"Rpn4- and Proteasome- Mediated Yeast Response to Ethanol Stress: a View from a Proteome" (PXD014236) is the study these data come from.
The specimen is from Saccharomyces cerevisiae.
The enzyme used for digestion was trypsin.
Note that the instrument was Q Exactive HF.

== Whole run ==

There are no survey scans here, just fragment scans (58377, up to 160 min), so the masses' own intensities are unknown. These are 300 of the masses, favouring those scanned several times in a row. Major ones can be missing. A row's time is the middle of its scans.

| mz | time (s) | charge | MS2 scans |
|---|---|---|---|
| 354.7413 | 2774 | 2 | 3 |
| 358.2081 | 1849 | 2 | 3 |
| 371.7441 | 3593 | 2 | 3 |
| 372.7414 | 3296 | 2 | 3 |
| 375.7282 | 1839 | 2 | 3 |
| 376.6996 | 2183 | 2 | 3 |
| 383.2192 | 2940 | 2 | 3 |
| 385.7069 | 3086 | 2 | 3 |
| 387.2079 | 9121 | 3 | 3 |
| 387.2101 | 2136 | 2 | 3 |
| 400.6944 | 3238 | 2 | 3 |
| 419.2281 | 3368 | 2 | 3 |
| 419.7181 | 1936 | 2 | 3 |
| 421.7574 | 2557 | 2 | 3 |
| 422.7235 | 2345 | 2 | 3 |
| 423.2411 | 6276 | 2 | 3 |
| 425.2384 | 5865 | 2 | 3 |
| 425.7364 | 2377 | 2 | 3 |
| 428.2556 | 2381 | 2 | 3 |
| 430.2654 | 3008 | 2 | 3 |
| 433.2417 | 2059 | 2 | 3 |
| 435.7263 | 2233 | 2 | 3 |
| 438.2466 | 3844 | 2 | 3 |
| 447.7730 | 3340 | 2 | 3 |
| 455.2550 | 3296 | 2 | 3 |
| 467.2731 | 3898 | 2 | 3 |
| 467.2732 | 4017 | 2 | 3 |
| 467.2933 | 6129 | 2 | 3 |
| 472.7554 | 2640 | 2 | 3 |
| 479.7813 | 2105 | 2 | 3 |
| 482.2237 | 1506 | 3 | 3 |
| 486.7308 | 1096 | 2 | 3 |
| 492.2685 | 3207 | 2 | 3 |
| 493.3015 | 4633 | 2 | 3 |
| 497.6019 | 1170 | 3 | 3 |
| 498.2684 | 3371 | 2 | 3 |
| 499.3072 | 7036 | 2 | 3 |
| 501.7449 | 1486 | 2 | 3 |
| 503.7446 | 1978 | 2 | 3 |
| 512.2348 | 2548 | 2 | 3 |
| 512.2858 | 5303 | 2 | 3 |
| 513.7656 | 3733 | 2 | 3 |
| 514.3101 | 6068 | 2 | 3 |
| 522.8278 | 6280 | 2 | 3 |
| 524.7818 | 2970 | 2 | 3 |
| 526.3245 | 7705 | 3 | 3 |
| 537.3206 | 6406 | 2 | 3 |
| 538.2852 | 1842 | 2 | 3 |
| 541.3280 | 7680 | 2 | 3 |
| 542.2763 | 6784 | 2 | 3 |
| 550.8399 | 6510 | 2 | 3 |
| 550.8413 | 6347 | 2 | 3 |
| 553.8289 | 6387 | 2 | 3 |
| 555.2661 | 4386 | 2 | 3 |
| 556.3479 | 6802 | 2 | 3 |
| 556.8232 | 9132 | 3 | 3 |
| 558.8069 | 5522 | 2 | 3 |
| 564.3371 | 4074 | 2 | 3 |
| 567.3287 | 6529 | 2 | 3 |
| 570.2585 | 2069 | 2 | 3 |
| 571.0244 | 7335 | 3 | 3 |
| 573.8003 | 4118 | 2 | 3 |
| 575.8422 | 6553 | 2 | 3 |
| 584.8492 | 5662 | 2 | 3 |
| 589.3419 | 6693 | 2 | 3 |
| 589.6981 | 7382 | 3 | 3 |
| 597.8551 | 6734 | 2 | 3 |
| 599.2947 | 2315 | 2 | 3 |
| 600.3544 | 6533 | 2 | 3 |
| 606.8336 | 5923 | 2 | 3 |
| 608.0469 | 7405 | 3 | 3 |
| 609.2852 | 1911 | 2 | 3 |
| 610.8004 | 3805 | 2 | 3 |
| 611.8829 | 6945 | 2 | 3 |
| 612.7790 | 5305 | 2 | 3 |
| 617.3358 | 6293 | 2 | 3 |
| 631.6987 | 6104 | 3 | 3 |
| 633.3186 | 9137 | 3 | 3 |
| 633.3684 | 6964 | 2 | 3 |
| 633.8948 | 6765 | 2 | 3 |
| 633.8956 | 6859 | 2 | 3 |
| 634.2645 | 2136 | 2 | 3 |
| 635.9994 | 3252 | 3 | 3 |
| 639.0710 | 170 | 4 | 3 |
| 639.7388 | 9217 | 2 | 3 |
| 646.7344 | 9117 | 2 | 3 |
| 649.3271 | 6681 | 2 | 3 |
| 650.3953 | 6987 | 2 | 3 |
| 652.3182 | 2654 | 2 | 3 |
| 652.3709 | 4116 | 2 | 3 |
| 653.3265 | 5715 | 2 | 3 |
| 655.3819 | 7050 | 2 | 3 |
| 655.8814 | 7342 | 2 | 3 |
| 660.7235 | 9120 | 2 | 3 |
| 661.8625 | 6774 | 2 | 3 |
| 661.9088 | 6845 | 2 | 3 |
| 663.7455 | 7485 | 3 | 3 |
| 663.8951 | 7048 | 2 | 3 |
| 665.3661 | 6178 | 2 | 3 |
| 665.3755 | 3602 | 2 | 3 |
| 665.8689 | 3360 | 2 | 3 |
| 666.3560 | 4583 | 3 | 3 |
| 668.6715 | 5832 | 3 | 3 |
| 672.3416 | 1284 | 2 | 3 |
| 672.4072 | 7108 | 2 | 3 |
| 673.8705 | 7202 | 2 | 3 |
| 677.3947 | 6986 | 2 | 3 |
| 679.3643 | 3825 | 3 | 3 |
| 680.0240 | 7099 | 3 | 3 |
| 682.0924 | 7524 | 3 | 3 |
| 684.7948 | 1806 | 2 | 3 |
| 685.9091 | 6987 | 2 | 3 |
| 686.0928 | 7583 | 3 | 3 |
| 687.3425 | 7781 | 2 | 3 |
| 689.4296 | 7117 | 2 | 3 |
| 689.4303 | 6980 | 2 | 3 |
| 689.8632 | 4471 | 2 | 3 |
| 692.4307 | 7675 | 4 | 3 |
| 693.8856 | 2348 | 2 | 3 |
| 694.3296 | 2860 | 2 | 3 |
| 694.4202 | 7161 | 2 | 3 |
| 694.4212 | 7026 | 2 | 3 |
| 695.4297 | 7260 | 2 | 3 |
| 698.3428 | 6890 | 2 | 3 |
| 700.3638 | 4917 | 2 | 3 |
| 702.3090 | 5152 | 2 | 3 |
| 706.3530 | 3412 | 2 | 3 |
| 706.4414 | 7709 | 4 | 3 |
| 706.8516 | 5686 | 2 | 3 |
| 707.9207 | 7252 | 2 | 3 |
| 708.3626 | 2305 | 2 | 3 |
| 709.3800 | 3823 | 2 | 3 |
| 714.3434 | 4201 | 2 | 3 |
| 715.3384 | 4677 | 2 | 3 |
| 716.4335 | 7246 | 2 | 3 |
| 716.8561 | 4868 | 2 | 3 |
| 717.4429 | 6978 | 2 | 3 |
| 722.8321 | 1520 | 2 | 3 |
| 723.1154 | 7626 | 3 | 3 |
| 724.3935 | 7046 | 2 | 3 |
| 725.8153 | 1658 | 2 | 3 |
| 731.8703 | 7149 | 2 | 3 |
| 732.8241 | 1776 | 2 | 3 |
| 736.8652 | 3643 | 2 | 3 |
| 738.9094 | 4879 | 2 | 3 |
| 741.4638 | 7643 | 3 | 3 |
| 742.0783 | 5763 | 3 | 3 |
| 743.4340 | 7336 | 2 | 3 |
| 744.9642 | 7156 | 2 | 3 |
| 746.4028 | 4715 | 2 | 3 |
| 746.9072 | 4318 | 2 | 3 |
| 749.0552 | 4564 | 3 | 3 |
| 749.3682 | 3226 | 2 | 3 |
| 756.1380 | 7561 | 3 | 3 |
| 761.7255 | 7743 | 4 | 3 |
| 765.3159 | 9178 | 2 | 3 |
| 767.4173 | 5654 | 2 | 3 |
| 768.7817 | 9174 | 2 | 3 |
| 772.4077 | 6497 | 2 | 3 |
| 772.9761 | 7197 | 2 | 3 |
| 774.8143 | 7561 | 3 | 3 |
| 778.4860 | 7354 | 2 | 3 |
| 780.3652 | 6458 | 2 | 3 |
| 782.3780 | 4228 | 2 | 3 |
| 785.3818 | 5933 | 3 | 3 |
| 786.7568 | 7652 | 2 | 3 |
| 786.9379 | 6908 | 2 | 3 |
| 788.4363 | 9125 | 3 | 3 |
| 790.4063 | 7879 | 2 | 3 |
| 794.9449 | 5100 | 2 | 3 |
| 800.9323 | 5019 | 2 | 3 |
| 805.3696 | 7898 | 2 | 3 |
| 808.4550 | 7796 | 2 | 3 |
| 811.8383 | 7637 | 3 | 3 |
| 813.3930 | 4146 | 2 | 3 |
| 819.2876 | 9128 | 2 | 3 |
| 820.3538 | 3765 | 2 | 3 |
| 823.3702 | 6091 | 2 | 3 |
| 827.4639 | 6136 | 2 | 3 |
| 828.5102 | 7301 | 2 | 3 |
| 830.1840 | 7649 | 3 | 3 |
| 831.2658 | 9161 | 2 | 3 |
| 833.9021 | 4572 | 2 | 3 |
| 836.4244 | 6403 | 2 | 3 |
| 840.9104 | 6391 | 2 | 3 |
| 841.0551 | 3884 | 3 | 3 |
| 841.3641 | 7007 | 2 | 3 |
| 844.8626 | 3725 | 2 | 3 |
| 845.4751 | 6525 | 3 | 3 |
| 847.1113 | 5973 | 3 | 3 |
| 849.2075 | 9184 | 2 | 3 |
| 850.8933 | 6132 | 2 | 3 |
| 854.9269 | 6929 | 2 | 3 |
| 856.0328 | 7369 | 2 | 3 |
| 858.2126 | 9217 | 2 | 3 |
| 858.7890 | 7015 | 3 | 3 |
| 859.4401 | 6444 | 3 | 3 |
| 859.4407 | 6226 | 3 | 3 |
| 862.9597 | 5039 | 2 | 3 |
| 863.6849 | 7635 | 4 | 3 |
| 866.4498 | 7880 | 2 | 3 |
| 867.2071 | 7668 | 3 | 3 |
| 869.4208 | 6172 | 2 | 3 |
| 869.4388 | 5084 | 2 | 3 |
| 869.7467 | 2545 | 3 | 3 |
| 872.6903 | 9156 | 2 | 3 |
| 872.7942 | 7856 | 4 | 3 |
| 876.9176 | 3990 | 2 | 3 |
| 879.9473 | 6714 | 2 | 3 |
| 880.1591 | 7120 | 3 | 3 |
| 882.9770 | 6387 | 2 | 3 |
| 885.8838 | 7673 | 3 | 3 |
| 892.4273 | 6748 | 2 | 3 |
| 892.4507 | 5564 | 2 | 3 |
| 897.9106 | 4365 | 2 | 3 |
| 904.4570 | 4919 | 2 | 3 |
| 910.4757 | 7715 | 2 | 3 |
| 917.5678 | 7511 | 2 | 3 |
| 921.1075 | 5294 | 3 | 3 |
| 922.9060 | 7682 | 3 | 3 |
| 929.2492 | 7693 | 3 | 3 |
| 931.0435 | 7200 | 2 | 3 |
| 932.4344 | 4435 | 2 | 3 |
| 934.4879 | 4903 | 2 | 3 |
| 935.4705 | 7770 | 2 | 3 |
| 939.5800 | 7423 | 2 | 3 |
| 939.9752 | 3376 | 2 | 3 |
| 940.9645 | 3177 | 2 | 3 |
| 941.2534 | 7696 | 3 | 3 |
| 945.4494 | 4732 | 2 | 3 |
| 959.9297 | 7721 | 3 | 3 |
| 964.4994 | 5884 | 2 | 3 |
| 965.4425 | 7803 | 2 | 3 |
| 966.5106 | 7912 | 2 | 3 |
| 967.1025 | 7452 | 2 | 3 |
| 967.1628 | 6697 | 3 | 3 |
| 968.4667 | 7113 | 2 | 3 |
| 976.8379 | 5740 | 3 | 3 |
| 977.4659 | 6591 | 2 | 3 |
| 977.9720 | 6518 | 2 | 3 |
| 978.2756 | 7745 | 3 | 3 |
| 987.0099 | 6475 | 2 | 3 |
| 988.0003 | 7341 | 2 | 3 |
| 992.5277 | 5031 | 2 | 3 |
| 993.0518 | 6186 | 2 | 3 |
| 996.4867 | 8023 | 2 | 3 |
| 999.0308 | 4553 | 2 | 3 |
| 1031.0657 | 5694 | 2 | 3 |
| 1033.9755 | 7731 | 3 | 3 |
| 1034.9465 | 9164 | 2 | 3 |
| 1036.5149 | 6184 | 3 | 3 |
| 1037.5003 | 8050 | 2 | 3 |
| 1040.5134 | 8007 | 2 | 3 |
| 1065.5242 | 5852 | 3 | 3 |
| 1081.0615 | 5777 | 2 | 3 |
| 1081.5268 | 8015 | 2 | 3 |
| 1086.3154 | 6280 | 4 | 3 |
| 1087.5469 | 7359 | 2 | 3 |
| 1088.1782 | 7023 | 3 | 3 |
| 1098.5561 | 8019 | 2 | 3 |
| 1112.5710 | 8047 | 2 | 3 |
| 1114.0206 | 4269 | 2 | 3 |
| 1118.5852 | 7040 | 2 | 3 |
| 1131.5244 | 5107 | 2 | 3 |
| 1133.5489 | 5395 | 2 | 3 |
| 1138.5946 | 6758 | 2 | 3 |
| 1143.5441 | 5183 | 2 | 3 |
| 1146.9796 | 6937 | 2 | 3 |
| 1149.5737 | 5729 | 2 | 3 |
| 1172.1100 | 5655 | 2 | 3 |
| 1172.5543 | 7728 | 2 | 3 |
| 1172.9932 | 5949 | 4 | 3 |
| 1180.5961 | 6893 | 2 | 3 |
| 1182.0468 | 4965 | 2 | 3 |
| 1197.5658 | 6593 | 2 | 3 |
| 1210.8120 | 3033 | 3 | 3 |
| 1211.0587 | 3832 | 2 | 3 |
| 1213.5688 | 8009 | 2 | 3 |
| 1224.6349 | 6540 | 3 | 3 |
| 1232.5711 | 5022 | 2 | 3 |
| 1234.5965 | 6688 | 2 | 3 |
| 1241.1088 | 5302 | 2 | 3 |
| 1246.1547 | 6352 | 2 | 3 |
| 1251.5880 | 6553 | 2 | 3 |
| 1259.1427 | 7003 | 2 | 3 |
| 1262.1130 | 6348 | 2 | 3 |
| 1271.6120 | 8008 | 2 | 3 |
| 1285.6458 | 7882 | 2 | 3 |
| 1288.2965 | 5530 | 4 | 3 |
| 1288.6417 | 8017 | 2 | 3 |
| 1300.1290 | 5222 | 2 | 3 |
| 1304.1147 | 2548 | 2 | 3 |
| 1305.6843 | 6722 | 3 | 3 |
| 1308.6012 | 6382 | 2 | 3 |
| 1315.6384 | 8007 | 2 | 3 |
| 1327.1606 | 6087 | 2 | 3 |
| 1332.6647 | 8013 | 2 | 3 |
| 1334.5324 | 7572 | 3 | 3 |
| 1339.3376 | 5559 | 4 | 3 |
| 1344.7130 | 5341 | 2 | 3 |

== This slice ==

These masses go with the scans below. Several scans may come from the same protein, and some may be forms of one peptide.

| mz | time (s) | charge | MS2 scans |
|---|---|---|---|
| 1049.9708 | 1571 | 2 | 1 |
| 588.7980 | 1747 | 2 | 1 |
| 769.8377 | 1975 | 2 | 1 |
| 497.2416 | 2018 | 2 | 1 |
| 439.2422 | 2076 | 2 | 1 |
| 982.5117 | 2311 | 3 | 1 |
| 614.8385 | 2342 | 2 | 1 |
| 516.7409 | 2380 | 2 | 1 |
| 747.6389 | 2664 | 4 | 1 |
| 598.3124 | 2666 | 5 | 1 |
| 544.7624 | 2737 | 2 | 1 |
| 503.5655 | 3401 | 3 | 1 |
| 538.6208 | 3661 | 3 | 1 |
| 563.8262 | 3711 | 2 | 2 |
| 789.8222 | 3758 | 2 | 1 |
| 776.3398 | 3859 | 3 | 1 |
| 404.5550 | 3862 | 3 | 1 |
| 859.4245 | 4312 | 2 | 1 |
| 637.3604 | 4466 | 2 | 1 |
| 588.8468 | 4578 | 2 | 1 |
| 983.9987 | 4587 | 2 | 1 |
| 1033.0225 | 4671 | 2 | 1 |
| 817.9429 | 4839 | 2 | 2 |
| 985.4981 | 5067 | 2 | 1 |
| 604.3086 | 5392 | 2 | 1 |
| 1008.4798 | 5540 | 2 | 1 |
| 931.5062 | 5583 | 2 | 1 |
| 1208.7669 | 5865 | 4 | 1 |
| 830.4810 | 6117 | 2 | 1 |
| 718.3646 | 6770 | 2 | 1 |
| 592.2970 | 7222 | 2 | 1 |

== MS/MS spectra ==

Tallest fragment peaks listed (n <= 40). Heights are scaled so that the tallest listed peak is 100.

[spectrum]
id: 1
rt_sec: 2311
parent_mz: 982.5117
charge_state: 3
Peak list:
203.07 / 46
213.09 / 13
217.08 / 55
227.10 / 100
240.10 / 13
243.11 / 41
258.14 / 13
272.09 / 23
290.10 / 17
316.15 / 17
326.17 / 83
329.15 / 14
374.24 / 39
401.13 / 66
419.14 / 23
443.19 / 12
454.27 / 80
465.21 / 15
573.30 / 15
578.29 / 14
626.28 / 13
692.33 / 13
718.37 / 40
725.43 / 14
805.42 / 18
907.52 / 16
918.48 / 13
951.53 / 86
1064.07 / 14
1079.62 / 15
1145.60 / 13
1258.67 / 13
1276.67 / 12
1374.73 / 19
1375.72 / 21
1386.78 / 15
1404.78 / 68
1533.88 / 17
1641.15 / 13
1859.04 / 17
Marked peaks:
203.07  b2
272.09  b3-H2O
290.10  b3
316.15  int. SEV
326.17  int. PEV
329.15  int. QEA
374.24  y3
401.13  b4-H2O
419.14  b4
443.19  int. NQEA
454.27  int. KPEV
465.21  int. PETH
578.29  int. PETHI
692.33  int. PETHIN
725.43  y6
951.53  y8
1079.62  y9
1386.78  y12-H2O
1404.78  y12
Top hit: SDSEVNQEAKPEVKPEVKPETHINLK (0.90)

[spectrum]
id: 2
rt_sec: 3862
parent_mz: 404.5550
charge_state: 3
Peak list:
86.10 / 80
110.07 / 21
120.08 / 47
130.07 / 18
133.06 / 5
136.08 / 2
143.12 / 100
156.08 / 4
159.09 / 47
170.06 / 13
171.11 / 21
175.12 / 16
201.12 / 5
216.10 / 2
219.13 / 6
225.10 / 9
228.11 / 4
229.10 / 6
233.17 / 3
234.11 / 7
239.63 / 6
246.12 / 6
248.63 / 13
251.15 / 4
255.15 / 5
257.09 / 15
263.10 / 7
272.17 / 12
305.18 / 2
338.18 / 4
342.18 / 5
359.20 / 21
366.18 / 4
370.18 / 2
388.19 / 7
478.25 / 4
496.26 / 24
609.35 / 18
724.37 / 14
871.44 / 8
Marked peaks:
86.10  immonium L/I
110.07  immonium H
120.08  immonium F
143.12  a2
171.11  b2
175.12  y1
225.10  int. HS
239.63  y4-H2O++
248.63  y4++
251.15  int. IH
255.15  y2-NH3
263.10  int. FD
272.17  y2
305.18  y5++
338.18  int. IHS
342.18  y3-NH3
359.20  y3
366.18  int. DIH
478.25  y4-H2O
496.26  y4
609.35  y5
724.37  y6
871.44  y7
Top hit: GLGLFDIHSPR (0.99)

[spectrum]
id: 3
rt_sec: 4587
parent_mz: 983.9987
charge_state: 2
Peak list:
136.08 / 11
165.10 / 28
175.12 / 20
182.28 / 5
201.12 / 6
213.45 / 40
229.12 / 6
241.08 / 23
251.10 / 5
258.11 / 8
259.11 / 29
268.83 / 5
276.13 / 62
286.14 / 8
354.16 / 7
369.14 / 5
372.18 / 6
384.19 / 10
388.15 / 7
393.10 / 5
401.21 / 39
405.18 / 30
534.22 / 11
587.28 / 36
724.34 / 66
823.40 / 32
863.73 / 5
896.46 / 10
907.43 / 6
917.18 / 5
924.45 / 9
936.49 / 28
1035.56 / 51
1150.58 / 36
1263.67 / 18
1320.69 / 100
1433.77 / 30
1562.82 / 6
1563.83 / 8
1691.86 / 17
Marked peaks:
175.12  y1
201.12  int. LD-CO
229.12  int. LD
258.11  int. QE
259.11  b2-NH3
276.13  b2
286.14  int. GLD
354.16  int. EEI-H2O
372.18  int. EEI
384.19  y3-NH3
388.15  b3-NH3
401.21  y3
405.18  b3
534.22  b4
587.28  y5
724.34  y6
823.40  y7
936.49  y8
1035.56  y9
1150.58  y10
1263.67  y11
1320.69  y12
1433.77  y13
1562.82  y14
1563.83  y14 iso1
1691.86  y15
Top hit: FQEEIGLDVLVHGEPER (0.99)

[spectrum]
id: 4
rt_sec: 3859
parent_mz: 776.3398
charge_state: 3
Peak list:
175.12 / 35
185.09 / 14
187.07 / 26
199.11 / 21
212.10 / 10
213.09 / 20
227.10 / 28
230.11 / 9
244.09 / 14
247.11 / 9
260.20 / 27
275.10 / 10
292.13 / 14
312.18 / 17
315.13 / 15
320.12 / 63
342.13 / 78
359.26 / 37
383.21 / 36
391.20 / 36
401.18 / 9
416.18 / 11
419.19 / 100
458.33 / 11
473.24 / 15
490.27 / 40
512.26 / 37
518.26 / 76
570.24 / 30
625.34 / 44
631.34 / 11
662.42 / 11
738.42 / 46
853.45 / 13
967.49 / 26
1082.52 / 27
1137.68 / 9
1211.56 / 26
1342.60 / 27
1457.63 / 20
Marked peaks:
175.12  y1
187.07  b2
312.18  y2
315.13  b3
342.13  int. PED
383.21  y3
416.18  b4
512.26  y4
570.24  int. PEDLD
625.34  y5
738.42  y6
853.45  y7
967.49  y8
1082.52  y9
1211.56  y10
1342.60  y11
1457.63  y12
Top hit: ADQTPEDLDMEDNDIIEAHR (0.99)

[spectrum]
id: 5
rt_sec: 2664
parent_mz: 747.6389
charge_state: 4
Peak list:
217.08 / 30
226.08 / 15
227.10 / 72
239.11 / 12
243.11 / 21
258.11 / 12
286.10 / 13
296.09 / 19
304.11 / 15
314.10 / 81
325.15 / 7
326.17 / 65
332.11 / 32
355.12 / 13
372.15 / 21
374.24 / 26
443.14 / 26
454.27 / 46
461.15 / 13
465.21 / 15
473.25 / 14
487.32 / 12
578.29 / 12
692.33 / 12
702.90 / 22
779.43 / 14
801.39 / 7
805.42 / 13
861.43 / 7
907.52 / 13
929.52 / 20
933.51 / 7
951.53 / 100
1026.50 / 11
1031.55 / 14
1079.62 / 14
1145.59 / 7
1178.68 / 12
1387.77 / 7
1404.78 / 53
Compared with scan 1, the neutral mass is about 42.01 Da heavier. The peaks in common include that scan's y3, y8, y9 and y12. Moved by the same mass: that scan's b3 to 332.11, b4 to 461.15.
Marked peaks:
217.08  a2
227.10  int. PE
239.11  int. TH
243.11  int. NQ
258.11  int. QE
304.11  a3
314.10  b3-H2O
326.17  int. PEV
332.11  b3
372.15  int. NQE
374.24  y3
443.14  b4-H2O
454.27  int. KPEV
461.15  b4
465.21  int. PETH
487.32  y4
578.29  int. PETHI
692.33  int. PETHIN
702.90  y12++
929.52  y16++
933.51  y8-H2O
951.53  y8
1079.62  y9
1178.68  y10
1387.77  y12-NH3
1404.78  y12
Top hit: (ac)-SDSEVNQEAKPEVKPEVKPETHINLK (0.90)

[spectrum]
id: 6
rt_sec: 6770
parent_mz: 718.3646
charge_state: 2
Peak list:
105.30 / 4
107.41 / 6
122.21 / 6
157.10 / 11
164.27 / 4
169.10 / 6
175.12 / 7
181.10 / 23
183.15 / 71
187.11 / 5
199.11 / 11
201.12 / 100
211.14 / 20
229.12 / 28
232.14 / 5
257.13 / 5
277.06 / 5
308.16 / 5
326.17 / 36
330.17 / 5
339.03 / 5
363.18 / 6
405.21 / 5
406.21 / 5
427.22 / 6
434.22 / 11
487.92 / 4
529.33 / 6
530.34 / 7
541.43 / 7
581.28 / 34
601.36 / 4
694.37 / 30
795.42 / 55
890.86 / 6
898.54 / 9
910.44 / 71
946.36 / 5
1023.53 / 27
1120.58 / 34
Marked peaks:
175.12  y1
183.15  int. PI-CO
201.12  a2
211.14  int. PI
229.12  b2
232.14  y2
326.17  int. PID
330.17  int. IDT
363.18  y3
427.22  int. PIDT
434.22  y4
581.28  y5
694.37  y6
795.42  y7
910.44  y8
1023.53  y9
1120.58  y10
Top hit: DLSPIDTLFAMGR (0.99)

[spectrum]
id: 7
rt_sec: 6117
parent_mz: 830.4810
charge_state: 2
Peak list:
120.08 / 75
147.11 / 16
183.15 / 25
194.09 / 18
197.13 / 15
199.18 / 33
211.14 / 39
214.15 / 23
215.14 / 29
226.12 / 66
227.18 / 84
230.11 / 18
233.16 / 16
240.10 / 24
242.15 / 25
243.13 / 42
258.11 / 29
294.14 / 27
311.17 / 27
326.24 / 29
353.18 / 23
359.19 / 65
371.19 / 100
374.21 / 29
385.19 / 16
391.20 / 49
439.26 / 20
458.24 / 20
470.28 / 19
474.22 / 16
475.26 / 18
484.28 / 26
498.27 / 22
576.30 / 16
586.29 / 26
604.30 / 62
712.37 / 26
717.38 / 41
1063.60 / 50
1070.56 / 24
Marked peaks:
147.11  y1
215.14  a2
243.13  b2
353.18  b3-H2O
371.19  b3
374.21  int. PLY
475.26  int. PLYT
484.28  b4
604.30  int. PLYTE
717.38  int. PLYTEI
1063.60  y9
Top hit: LEQLLPLYTEILSK (0.70) or something unlisted (0.30)

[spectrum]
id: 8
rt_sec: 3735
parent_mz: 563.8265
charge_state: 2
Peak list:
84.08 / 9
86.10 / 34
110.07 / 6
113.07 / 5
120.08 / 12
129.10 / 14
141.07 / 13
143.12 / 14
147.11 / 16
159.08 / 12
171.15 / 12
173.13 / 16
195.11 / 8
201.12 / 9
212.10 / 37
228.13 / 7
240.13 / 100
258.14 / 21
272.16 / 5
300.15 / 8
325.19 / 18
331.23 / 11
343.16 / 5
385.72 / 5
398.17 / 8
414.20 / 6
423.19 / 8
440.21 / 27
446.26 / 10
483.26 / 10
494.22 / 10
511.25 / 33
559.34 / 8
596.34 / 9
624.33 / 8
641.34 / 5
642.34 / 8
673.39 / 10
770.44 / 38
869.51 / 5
Marked peaks:
84.08  immonium K-NH3
86.10  immonium L/I
129.10  y1-H2O
141.07  b2-H2O
147.11  y1
159.08  b2
173.13  int. TV-CO
201.12  int. TV
212.10  int. PN
228.13  int. NL
240.13  b3-H2O
258.14  b3
300.15  int. LDA
325.19  int. PNL
331.23  y3
343.16  int. NLD
385.72  y7++
414.20  int. NLDA
440.21  int. PNLD
446.26  y4
511.25  int. PNLDA
559.34  y5
624.33  int. PNLDAI
673.39  y6
770.44  y7
869.51  y8
Top hit: GTVVPNLDAIK (0.99)

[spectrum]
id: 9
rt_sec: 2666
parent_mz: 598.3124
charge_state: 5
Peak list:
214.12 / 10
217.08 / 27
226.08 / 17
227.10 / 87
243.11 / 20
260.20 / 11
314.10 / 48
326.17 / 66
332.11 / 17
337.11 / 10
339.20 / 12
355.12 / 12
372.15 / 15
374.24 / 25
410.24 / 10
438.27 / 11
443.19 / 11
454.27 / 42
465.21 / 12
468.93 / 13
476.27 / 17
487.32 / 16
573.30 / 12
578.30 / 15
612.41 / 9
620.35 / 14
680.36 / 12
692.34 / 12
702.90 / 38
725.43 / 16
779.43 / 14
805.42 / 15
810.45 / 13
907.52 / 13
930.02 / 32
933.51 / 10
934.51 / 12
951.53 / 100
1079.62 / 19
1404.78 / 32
Same neutral mass as scan 5, at another charge and at about the same time. Recurring here: scan 5's b3, y3, y4, y8, y9, y12 and y12++.
Marked peaks:
214.12  int. VN
217.08  a2
227.10  int. PE
243.11  int. NQ
260.20  y2
314.10  b3-H2O
326.17  int. PEV
332.11  b3
372.15  int. NQE
374.24  y3
443.19  int. NQEA
454.27  int. KPEV
465.21  int. PETH
468.93  y12+++
476.27  y8++
487.32  y4
578.30  int. PETHI
680.36  int. PEVKPE
692.34  int. PETHIN
702.90  y12++
725.43  y6
933.51  y8-H2O
934.51  y8-NH3
951.53  y8
1079.62  y9
1404.78  y12
Top hit: (ac)-SDSEVNQEAKPEVKPEVKPETHINLK (0.90)

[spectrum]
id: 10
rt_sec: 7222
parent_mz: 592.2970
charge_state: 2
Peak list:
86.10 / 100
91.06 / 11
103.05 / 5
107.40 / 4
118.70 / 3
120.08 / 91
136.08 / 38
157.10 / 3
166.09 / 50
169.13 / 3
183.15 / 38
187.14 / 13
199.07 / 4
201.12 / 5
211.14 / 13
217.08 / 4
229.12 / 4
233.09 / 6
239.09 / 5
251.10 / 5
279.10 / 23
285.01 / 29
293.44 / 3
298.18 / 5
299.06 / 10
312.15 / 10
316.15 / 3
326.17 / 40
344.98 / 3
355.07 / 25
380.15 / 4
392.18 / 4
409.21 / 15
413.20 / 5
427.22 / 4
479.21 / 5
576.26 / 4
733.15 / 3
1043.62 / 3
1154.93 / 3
Marked peaks:
86.10  immonium L/I
120.08  immonium F
136.08  immonium Y
166.09  y1
183.15  int. PI-CO
199.07  int. DT-H2O
201.12  int. LS
211.14  int. PI
217.08  int. DT
229.12  int. DL
251.10  a2
279.10  b2
298.18  int. LSP
316.15  int. DLS
326.17  int. PID
392.18  b3
413.20  int. DLSP
427.22  int. PIDT
479.21  b4
576.26  b5
Top hit: YDLSPIDTLF (0.98)

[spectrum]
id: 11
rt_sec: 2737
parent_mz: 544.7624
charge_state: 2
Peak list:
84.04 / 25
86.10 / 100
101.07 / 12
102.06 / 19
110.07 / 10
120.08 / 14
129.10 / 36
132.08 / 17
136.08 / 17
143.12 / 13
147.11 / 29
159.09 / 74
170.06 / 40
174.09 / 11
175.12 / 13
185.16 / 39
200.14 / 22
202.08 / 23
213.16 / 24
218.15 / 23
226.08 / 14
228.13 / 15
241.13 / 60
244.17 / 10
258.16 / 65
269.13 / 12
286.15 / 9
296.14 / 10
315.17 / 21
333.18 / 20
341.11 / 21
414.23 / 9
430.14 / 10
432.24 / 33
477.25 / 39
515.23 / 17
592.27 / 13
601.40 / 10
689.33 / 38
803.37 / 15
Marked peaks:
86.10  immonium L/I
129.10  y1-H2O
147.11  y1
159.09  immonium W
258.16  a2
286.15  b2
430.14  int. PDC(cam)G
477.25  y4
592.27  y5
689.33  y6
803.37  y7
Top hit: WVNPDC(cam)GLK (0.99)

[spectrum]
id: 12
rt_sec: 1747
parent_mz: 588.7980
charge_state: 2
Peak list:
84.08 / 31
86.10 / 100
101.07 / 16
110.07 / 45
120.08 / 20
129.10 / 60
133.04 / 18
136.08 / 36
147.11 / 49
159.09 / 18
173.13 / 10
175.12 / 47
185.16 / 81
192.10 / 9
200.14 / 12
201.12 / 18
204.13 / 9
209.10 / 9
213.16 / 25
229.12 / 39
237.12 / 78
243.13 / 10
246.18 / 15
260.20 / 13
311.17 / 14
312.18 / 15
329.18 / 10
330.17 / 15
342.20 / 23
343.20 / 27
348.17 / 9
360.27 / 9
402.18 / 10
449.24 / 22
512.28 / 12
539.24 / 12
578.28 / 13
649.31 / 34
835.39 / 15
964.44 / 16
Marked peaks:
86.10  immonium L/I
110.07  immonium H
159.09  immonium W
175.12  y1
185.16  a2
213.16  b2
243.13  int. IE
312.18  y2
342.20  b3
449.24  y3
578.28  y4
649.31  y5
835.39  y6
964.44  y7
Top hit: VIEWAEHHR (0.99)

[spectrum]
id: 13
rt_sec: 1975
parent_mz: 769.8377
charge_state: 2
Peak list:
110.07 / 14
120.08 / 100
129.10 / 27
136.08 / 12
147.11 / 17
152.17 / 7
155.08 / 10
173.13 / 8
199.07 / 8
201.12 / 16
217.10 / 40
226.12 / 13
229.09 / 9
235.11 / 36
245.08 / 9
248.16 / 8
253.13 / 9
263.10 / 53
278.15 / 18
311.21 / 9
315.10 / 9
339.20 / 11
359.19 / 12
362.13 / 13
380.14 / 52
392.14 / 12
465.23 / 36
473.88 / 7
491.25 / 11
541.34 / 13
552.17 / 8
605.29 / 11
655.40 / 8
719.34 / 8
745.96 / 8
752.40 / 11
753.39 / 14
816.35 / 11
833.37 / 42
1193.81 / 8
Marked peaks:
120.08  immonium F
129.10  y1-H2O
147.11  y1
229.09  int. NN
235.11  a2
245.08  int. DE
248.16  y2
263.10  b2
359.19  y3-H2O
392.14  b3
491.25  y4
605.29  y5
719.34  y6
816.35  y7-NH3
833.37  y7
Top hit: FDESNINNNNETK (0.99)

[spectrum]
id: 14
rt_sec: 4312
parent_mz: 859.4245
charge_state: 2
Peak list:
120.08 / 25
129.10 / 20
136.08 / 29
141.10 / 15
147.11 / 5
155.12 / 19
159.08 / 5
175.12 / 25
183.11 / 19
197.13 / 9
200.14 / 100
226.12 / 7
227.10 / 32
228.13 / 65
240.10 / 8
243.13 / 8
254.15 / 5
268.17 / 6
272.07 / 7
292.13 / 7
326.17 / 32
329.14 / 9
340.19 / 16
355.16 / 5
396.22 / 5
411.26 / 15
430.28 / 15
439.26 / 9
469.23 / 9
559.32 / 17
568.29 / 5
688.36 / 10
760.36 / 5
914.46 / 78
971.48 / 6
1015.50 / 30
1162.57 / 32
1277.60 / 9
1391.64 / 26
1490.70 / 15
Marked peaks:
120.08  immonium F
175.12  y1
200.14  a2
227.10  int. PE
228.13  b2
329.14  int. VND
430.28  y4
559.32  y5
688.36  y6
914.46  y8
1015.50  y9
1162.57  y10
1277.60  y11
1391.64  y12
1490.70  y13
Top hit: NIVNDFTPEEEAAIR (0.99)

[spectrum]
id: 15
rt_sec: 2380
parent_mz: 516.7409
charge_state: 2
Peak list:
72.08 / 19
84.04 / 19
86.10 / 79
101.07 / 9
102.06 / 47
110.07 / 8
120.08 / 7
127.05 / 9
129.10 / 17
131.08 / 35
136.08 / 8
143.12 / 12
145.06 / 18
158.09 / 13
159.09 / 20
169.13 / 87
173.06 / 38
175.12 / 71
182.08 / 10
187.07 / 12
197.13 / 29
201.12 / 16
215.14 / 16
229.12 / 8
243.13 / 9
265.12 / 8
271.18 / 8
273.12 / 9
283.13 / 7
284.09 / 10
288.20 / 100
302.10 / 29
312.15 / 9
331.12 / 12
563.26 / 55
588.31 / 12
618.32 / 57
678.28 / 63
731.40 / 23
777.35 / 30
Marked peaks:
72.08  immonium V
131.08  a2
158.09  y1-NH3
159.09  immonium W
175.12  y1
273.12  y2-NH3
312.15  int. PVD
563.26  y4
678.28  y5
777.35  y6
Top hit: SAPVDSWDR (0.99)

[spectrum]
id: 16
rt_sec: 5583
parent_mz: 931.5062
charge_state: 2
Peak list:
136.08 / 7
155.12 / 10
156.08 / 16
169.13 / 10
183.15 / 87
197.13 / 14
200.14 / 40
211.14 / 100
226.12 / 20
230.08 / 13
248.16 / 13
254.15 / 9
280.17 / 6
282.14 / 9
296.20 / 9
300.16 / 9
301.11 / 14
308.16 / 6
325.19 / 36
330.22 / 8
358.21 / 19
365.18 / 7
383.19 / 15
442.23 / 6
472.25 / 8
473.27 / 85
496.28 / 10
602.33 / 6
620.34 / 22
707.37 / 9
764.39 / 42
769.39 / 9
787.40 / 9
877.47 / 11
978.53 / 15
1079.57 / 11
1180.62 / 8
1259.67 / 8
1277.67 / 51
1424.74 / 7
Marked peaks:
183.15  int. LP-CO
200.14  a2
211.14  int. LP
226.12  int. PQ
248.16  y2
282.14  int. PTT-H2O
300.16  int. PTT
308.16  b3-NH3
325.19  b3
358.21  y3-H2O
473.27  y4
602.33  y5-H2O
620.34  y5
707.37  y6
764.39  y7
877.47  y8
978.53  y9
1079.57  y10
1180.62  y11
1259.67  y12-H2O
1277.67  y12
1424.74  y13
Top hit: NLPLFPTTTIGSFPQTK (0.99)

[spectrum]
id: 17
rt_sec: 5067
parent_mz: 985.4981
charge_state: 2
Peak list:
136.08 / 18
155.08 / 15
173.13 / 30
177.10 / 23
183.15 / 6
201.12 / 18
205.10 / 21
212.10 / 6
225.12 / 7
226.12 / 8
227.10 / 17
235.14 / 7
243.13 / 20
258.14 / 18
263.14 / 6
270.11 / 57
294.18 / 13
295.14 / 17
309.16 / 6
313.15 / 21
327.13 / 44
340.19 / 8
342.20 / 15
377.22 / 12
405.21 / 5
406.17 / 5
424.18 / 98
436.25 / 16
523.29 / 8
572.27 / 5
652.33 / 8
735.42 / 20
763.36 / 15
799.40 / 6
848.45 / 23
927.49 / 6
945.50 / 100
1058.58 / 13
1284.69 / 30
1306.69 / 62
Marked peaks:
136.08  immonium Y
212.10  int. GPG
235.14  a2
263.14  b2
270.11  int. PGD
294.18  y2
309.16  int. PGPG
327.13  int. GPGD
340.19  int. PEL
405.21  y3-H2O
424.18  int. PGPGD
436.25  int. LPPQ
523.29  int. PPQLS
652.33  int. PPQLSE
848.45  y7
927.49  y8-H2O
945.50  y8
1058.58  y9
1284.69  y11
Top hit: YVPGPGDPELPPQLSEFK (0.90)

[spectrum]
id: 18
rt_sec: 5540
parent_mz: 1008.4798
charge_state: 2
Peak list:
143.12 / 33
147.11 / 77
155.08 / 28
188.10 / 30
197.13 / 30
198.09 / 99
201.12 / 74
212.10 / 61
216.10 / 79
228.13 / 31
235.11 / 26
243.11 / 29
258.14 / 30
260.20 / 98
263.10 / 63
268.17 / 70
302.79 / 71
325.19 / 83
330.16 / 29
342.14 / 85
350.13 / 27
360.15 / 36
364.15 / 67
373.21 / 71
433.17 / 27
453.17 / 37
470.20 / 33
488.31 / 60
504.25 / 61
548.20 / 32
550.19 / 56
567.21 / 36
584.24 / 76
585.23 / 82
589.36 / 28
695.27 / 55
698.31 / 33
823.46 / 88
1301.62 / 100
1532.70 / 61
Marked peaks:
147.11  y1
188.10  a2
198.09  b2-H2O
201.12  int. IS
216.10  b2
228.13  int. NI
235.11  int. SF
243.11  int. QN
260.20  y2
263.10  int. FD
330.16  int. ISE
342.14  b4-H2O
350.13  int. FDS
360.15  b4
364.15  int. SEF
470.20  b5-H2O
488.31  y4
584.24  b6-H2O
585.23  b6-NH3
589.36  y5
698.31  b7-NH3
823.46  y7
1301.62  y11
Top hit: QSGSQNISEFDSFTDILK (0.90)

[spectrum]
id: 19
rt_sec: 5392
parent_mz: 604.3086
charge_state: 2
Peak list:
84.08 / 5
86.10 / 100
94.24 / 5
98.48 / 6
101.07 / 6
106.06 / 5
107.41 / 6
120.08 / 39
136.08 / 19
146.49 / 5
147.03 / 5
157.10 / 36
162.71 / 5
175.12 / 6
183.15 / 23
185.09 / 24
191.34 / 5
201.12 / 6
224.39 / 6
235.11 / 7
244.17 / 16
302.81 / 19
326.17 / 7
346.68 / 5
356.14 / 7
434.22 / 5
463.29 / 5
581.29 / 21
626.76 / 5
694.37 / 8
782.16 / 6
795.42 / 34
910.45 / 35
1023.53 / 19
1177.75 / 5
Compared with scan 6, this peptide measures about 228.11 Da lighter. Recurring here: that scan's y1, y4, y5, y6, y7, y8 and y9.
Marked peaks:
86.10  immonium L/I
120.08  immonium F
157.10  a2
175.12  y1
185.09  b2
326.17  int. PID
434.22  y4
581.29  y5
694.37  y6
795.42  y7
910.45  y8
1023.53  y9
Top hit: SPIDTLFAMGR (0.99)

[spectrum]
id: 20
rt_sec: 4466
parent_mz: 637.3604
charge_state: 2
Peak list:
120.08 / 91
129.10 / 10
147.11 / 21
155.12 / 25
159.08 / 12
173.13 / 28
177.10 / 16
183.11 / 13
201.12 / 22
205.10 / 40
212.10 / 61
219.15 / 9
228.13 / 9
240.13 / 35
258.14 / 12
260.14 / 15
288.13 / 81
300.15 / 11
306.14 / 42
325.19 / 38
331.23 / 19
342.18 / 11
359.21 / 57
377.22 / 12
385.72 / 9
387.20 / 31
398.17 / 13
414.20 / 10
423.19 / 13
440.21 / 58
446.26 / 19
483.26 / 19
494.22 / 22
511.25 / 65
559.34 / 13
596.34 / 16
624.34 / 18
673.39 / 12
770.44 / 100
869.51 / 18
Against scan 8, this peptide measures about 147.07 Da heavier. The peaks in common include scan 8's y1, y3, y4, y5, y6, y7, y7++ and y8. Shifted by that mass: that scan's b2 to 306.14 (b3 here).
Marked peaks:
120.08  immonium F
129.10  y1-H2O
147.11  y1
159.08  int. GT
173.13  int. TV-CO
177.10  a2
183.11  int. TV-H2O
201.12  int. TV
205.10  b2
212.10  int. PN
228.13  int. NL
240.13  int. GTV-H2O
258.14  int. GTV
288.13  b3-H2O
300.15  int. LDA
306.14  b3
325.19  int. PNL
331.23  y3
385.72  y7++
387.20  b4-H2O
414.20  int. NLDA
440.21  int. PNLD
446.26  y4
511.25  int. PNLDA
559.34  y5
624.34  int. PNLDAI
673.39  y6
770.44  y7
869.51  y8
Top hit: FGTVVPNLDAIK (0.99)

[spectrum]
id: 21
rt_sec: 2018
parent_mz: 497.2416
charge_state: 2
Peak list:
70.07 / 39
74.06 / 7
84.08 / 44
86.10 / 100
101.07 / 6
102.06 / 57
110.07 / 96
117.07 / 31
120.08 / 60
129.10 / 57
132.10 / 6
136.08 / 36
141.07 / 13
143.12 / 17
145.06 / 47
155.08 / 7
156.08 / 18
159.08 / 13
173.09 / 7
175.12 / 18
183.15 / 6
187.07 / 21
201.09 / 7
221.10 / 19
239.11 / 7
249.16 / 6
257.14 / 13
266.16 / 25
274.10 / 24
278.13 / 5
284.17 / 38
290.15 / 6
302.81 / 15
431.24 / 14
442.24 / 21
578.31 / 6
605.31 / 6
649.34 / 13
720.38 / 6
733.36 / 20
Marked peaks:
84.08  immonium K-NH3
102.06  immonium E
110.07  immonium H
117.07  a2
120.08  immonium F
129.10  y1-H2O
145.06  b2
266.16  y2-H2O
274.10  b3
284.17  y2
290.15  int. AAF
431.24  y3
578.31  y4
649.34  y5
720.38  y6
Top hit: SGEAAFFHK (0.99)

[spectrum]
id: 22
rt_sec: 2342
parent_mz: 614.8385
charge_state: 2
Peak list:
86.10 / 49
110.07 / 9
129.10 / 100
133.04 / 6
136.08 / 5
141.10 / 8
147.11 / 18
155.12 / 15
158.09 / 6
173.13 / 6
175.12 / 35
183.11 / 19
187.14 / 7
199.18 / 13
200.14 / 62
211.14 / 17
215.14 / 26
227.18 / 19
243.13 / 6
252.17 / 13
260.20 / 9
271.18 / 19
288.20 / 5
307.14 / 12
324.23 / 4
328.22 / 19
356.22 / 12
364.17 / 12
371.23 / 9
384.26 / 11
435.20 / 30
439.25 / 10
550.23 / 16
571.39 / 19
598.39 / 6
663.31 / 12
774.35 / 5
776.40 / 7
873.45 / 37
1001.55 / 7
Marked peaks:
86.10  immonium L/I
129.10  y1-H2O
133.04  immonium C(cam)
147.11  y1
200.14  a2
307.14  y2
324.23  int. PLL
364.17  y3
435.20  y4
439.25  int. PLLD
550.23  y5
663.31  y6
776.40  y7
873.45  y8
1001.55  y9
Top hit: NIKPLLDAGC(cam)K (0.99)

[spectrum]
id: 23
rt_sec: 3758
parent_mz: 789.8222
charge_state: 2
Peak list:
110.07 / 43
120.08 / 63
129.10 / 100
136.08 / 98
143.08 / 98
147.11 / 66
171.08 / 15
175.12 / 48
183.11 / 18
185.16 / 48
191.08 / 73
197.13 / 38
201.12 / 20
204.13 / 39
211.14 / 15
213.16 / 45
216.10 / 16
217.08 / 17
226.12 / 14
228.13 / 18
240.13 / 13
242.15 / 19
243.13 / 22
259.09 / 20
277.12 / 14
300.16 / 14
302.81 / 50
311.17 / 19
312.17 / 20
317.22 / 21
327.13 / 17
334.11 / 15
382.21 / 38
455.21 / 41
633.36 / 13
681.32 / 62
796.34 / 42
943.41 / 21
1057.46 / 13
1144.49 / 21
Marked peaks:
120.08  immonium F
175.12  y1
191.08  a2
334.11  b3
681.32  y5
796.34  y6
943.41  y7
1057.46  y8
1144.49  y9
Top hit: SMDTSNFDEEFTR (0.99)

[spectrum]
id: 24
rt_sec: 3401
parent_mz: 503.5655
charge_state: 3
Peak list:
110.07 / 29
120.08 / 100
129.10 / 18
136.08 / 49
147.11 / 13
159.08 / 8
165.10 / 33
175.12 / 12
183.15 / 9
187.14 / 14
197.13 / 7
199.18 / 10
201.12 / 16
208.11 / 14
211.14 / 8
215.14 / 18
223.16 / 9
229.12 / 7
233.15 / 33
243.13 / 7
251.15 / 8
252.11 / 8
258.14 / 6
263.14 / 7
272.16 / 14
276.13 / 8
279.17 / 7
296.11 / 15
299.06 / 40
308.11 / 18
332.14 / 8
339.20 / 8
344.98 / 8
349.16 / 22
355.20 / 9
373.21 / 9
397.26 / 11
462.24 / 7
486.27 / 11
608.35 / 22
Marked peaks:
110.07  immonium H
120.08  immonium F
129.10  y1-H2O
136.08  immonium Y
147.11  y1
308.11  b2
349.16  int. PNH
397.26  y3
462.24  int. PNHI
608.35  y5
Top hit: FC(cam)YSDLDPNHIK (0.60) or something unlisted (0.40)

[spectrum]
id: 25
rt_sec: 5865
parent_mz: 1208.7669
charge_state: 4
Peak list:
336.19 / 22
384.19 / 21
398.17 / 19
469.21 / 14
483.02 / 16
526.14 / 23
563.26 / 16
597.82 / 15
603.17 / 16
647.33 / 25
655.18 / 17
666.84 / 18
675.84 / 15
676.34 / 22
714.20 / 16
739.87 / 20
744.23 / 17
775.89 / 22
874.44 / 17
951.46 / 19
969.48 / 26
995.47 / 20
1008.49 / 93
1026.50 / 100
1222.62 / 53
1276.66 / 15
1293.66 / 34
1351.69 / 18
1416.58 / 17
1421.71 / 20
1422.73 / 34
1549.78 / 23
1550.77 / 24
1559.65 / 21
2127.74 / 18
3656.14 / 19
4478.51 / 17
Marked peaks: -
Top hit: unidentified

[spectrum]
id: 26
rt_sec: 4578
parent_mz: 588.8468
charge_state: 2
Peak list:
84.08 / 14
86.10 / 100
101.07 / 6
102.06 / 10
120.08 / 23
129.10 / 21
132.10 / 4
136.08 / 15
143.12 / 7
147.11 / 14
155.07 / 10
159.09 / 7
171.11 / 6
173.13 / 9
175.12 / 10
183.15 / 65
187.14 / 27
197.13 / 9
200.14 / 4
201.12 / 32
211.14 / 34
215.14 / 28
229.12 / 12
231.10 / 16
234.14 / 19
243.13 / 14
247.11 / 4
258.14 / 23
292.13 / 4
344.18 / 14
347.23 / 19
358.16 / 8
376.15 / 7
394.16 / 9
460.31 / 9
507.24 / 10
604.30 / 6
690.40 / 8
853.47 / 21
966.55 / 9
Marked peaks:
84.08  immonium K-NH3
86.10  immonium L/I
102.06  immonium E
129.10  y1-H2O
136.08  immonium Y
147.11  y1
173.13  int. LS-CO
183.15  a2
201.12  int. LS
211.14  b2
215.14  int. EI-CO
231.10  int. TE
234.14  y2
243.13  int. EI
344.18  int. TEI
347.23  y3
376.15  int. YTE-H2O
394.16  int. YTE
460.31  y4
507.24  int. LYTE
604.30  int. PLYTE
690.40  y6
853.47  y7
966.55  y8
Top hit: LPLYTEILSK (0.99)

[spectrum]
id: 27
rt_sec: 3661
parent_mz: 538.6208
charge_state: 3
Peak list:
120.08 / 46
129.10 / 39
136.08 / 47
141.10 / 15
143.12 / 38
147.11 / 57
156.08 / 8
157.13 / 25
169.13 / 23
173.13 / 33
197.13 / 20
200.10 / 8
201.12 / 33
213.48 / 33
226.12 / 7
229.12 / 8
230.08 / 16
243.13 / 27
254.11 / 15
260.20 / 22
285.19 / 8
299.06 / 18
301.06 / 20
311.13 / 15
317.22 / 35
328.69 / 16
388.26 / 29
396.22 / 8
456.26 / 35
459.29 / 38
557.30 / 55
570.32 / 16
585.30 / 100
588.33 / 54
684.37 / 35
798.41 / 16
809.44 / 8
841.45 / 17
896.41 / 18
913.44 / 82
Marked peaks:
129.10  y1-H2O
147.11  y1
157.13  a2
200.10  int. AAG
201.12  int. EV-CO
229.12  int. EV
230.08  int. ND
243.13  int. LE
260.20  y2
317.22  y3
388.26  y4
456.26  b4
459.29  y5
557.30  a5
570.32  y6-H2O
585.30  b5
588.33  y6
684.37  b6
798.41  b7
896.41  b8-NH3
913.44  b8
Top hit: ALRDEVNDLEAAGIK (0.99)

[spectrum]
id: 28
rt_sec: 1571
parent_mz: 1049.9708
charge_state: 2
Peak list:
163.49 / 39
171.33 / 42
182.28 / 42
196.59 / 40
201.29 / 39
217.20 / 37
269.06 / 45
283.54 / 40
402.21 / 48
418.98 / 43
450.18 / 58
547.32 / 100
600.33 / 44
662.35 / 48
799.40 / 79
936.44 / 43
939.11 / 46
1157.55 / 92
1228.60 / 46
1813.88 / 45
Marked peaks:
547.32  y5
662.35  y6
799.40  y7
1157.55  y11
1228.60  y12
Top hit: EEQQNNQATAGEHDASITR (0.90)

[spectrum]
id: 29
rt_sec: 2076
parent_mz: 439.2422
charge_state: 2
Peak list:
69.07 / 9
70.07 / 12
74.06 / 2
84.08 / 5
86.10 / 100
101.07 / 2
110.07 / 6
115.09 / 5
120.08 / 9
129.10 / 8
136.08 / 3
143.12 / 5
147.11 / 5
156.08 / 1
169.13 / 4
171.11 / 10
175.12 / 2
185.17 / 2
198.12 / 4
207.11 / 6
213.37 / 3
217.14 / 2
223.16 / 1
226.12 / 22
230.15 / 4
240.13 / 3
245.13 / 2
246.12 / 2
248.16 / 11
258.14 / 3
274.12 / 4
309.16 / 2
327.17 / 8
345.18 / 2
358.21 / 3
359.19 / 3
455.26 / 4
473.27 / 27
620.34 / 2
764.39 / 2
Against scan 16, this peptide measures about 984.53 Da lighter. The peaks in common include that scan's y2, y4, y5 and y7.
Marked peaks:
70.07  immonium P
74.06  immonium T
84.08  immonium K-NH3
86.10  immonium L/I
101.07  immonium Q
120.08  immonium F
129.10  y1-H2O
143.12  a2
147.11  y1
171.11  b2
198.12  int. PQ-CO
217.14  int. FP-CO
226.12  int. PQ
230.15  a3
240.13  b3-H2O
245.13  int. FP
248.16  y2
258.14  b3
309.16  int. PQT-H2O
327.17  int. PQT
358.21  y3-H2O
359.19  y3-NH3
455.26  y4-H2O
473.27  y4
620.34  y5
764.39  y7
Top hit: IGSFPQTK (0.99)

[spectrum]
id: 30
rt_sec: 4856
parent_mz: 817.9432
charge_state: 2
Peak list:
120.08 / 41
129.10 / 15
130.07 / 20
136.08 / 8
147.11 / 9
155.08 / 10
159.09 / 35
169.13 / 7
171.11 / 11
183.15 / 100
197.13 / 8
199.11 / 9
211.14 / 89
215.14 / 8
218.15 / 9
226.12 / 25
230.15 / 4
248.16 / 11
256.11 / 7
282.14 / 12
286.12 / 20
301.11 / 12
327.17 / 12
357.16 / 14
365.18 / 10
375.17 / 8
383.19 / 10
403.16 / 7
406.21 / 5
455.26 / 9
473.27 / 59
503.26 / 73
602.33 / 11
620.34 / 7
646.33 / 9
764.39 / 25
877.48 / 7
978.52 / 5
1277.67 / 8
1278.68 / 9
Relative to scan 16, this peptide measures about 227.13 Da lighter. Shared peaks include that scan's y2, y4, y5, y7, y8, y9 and y12.
Marked peaks:
120.08  immonium F
129.10  y1-H2O
147.11  y1
171.11  int. IG
183.15  a2
197.13  int. TI-H2O
199.11  int. PT
211.14  b2
215.14  int. TI
226.12  int. PQ
230.15  y2-H2O
248.16  y2
327.17  int. PQT
455.26  b4
473.27  y4
602.33  y5-H2O
620.34  y5
764.39  y7
877.48  y8
978.52  y9
1277.67  y12
1278.68  y12 iso1
Top hit: PLFPTTTIGSFPQTK (0.99)

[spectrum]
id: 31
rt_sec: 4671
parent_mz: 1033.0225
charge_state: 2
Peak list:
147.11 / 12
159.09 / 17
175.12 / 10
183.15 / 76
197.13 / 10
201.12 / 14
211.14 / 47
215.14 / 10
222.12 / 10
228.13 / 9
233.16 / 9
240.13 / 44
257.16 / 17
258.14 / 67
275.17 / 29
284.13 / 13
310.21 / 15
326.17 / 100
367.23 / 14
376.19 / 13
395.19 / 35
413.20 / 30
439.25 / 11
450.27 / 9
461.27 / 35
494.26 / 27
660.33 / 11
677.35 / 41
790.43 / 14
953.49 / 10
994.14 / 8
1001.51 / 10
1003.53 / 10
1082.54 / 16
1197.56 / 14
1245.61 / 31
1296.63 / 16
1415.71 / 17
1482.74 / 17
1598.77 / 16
Marked peaks:
147.11  y1
240.13  b2-H2O
257.16  y2-H2O
258.14  b2
275.17  y2
326.17  int. PID
413.20  int. PIDS
450.27  b4-H2O
461.27  y4
660.33  y6-NH3
677.35  y6
790.43  y7
953.49  y8
1082.54  y9
1197.56  y10
1296.63  y11
1482.74  y13
Top hit: EKPIDSVVDEYLSESVQK (0.99)

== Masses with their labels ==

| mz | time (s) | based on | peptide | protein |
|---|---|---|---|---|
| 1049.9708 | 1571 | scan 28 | EEQQNNQATAGEHDASITR | YPK1 |
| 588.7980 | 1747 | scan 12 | VIEWAEHHR | SKP1 |
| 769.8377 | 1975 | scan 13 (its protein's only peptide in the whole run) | FDESNINNNNETK | APJ1 (rests on one peptide) |
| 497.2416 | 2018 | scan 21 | SGEAAFFHK | YBR056W |
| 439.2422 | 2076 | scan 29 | IGSFPQTK | MET6 |
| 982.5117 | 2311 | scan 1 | SDSEVNQEAKPEVKPEVKPETHINLK | SMT3 |
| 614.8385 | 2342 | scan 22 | NIKPLLDAGC(cam)K | SKP1 |
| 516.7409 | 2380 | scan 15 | SAPVDSWDR | SKP1 |
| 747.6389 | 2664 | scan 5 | (ac)-SDSEVNQEAKPEVKPEVKPETHINLK | SMT3 |
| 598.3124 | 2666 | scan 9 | (ac)-SDSEVNQEAKPEVKPEVKPETHINLK | SMT3 |
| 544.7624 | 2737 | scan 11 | WVNPDC(cam)GLK | MET6 |
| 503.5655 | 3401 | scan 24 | FC(cam)YSDLDPNHIK (uncertain) | MET6, if the peptide is right |
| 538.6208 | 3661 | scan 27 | ALRDEVNDLEAAGIK | MET6 |
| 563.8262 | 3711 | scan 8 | GTVVPNLDAIK | MET6 |
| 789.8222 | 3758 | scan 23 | SMDTSNFDEEFTR | YPK1 |
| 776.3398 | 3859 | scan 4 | ADQTPEDLDMEDNDIIEAHR | SMT3 |
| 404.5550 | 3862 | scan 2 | GLGLFDIHSPR | MET6 |
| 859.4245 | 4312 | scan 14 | NIVNDFTPEEEAAIR | SKP1 |
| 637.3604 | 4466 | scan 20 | FGTVVPNLDAIK | MET6 |
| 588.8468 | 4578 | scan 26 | LPLYTEILSK | MET6 |
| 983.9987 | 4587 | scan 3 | FQEEIGLDVLVHGEPER | MET6 |
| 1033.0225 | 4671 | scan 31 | EKPIDSVVDEYLSESVQK | YPK1 |
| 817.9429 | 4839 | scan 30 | PLFPTTTIGSFPQTK | MET6 |
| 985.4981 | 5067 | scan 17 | YVPGPGDPELPPQLSEFK | CNS1 |
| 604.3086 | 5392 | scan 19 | SPIDTLFAMGR | MET6 |
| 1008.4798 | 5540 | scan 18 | QSGSQNISEFDSFTDILK | RPN12 |
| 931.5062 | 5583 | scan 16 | NLPLFPTTTIGSFPQTK | MET6 |
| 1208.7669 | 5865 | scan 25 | not assigned | - |
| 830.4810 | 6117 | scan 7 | LEQLLPLYTEILSK (uncertain) | MET6, if the peptide is right |
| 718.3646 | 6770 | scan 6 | DLSPIDTLFAMGR | MET6 |
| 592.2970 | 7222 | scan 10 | YDLSPIDTLF | MET6 |

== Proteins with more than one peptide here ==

- Scans 1, 4, 5 and 9: 2 peptides of Ubiquitin-like protein SMT3 (SMT3, Q12306). These scans cover residues 2-27 and 74-93 of its 101 residues.
- Scans 2, 3, 6, 8, 10, 11, 16, 19, 20, 26, 27, 29 and 30: 13 peptides of 5-methyltetrahydropteroyltriglutamate--homocysteine methyltransferase (MET6, P05694). These scans cover residues 86-99, 194-203, 253-264, 435-451, 484-500, 593-607, 698-708 and 732-740 of its 767 residues. Scans 7 and 24 may belong here too.
- Scans 12, 14, 15 and 22: 4 peptides of Suppressor of kinetochore protein 1 (SKP1, P52286). These scans cover residues 90-98, 113-121, 142-152 and 171-185 of its 194 residues.
- Scans 23, 28 and 31: 3 peptides of Serine/threonine-protein kinase YPK1 (YPK1, P12688). These scans cover residues 31-49 and 626-656 of its 680 residues.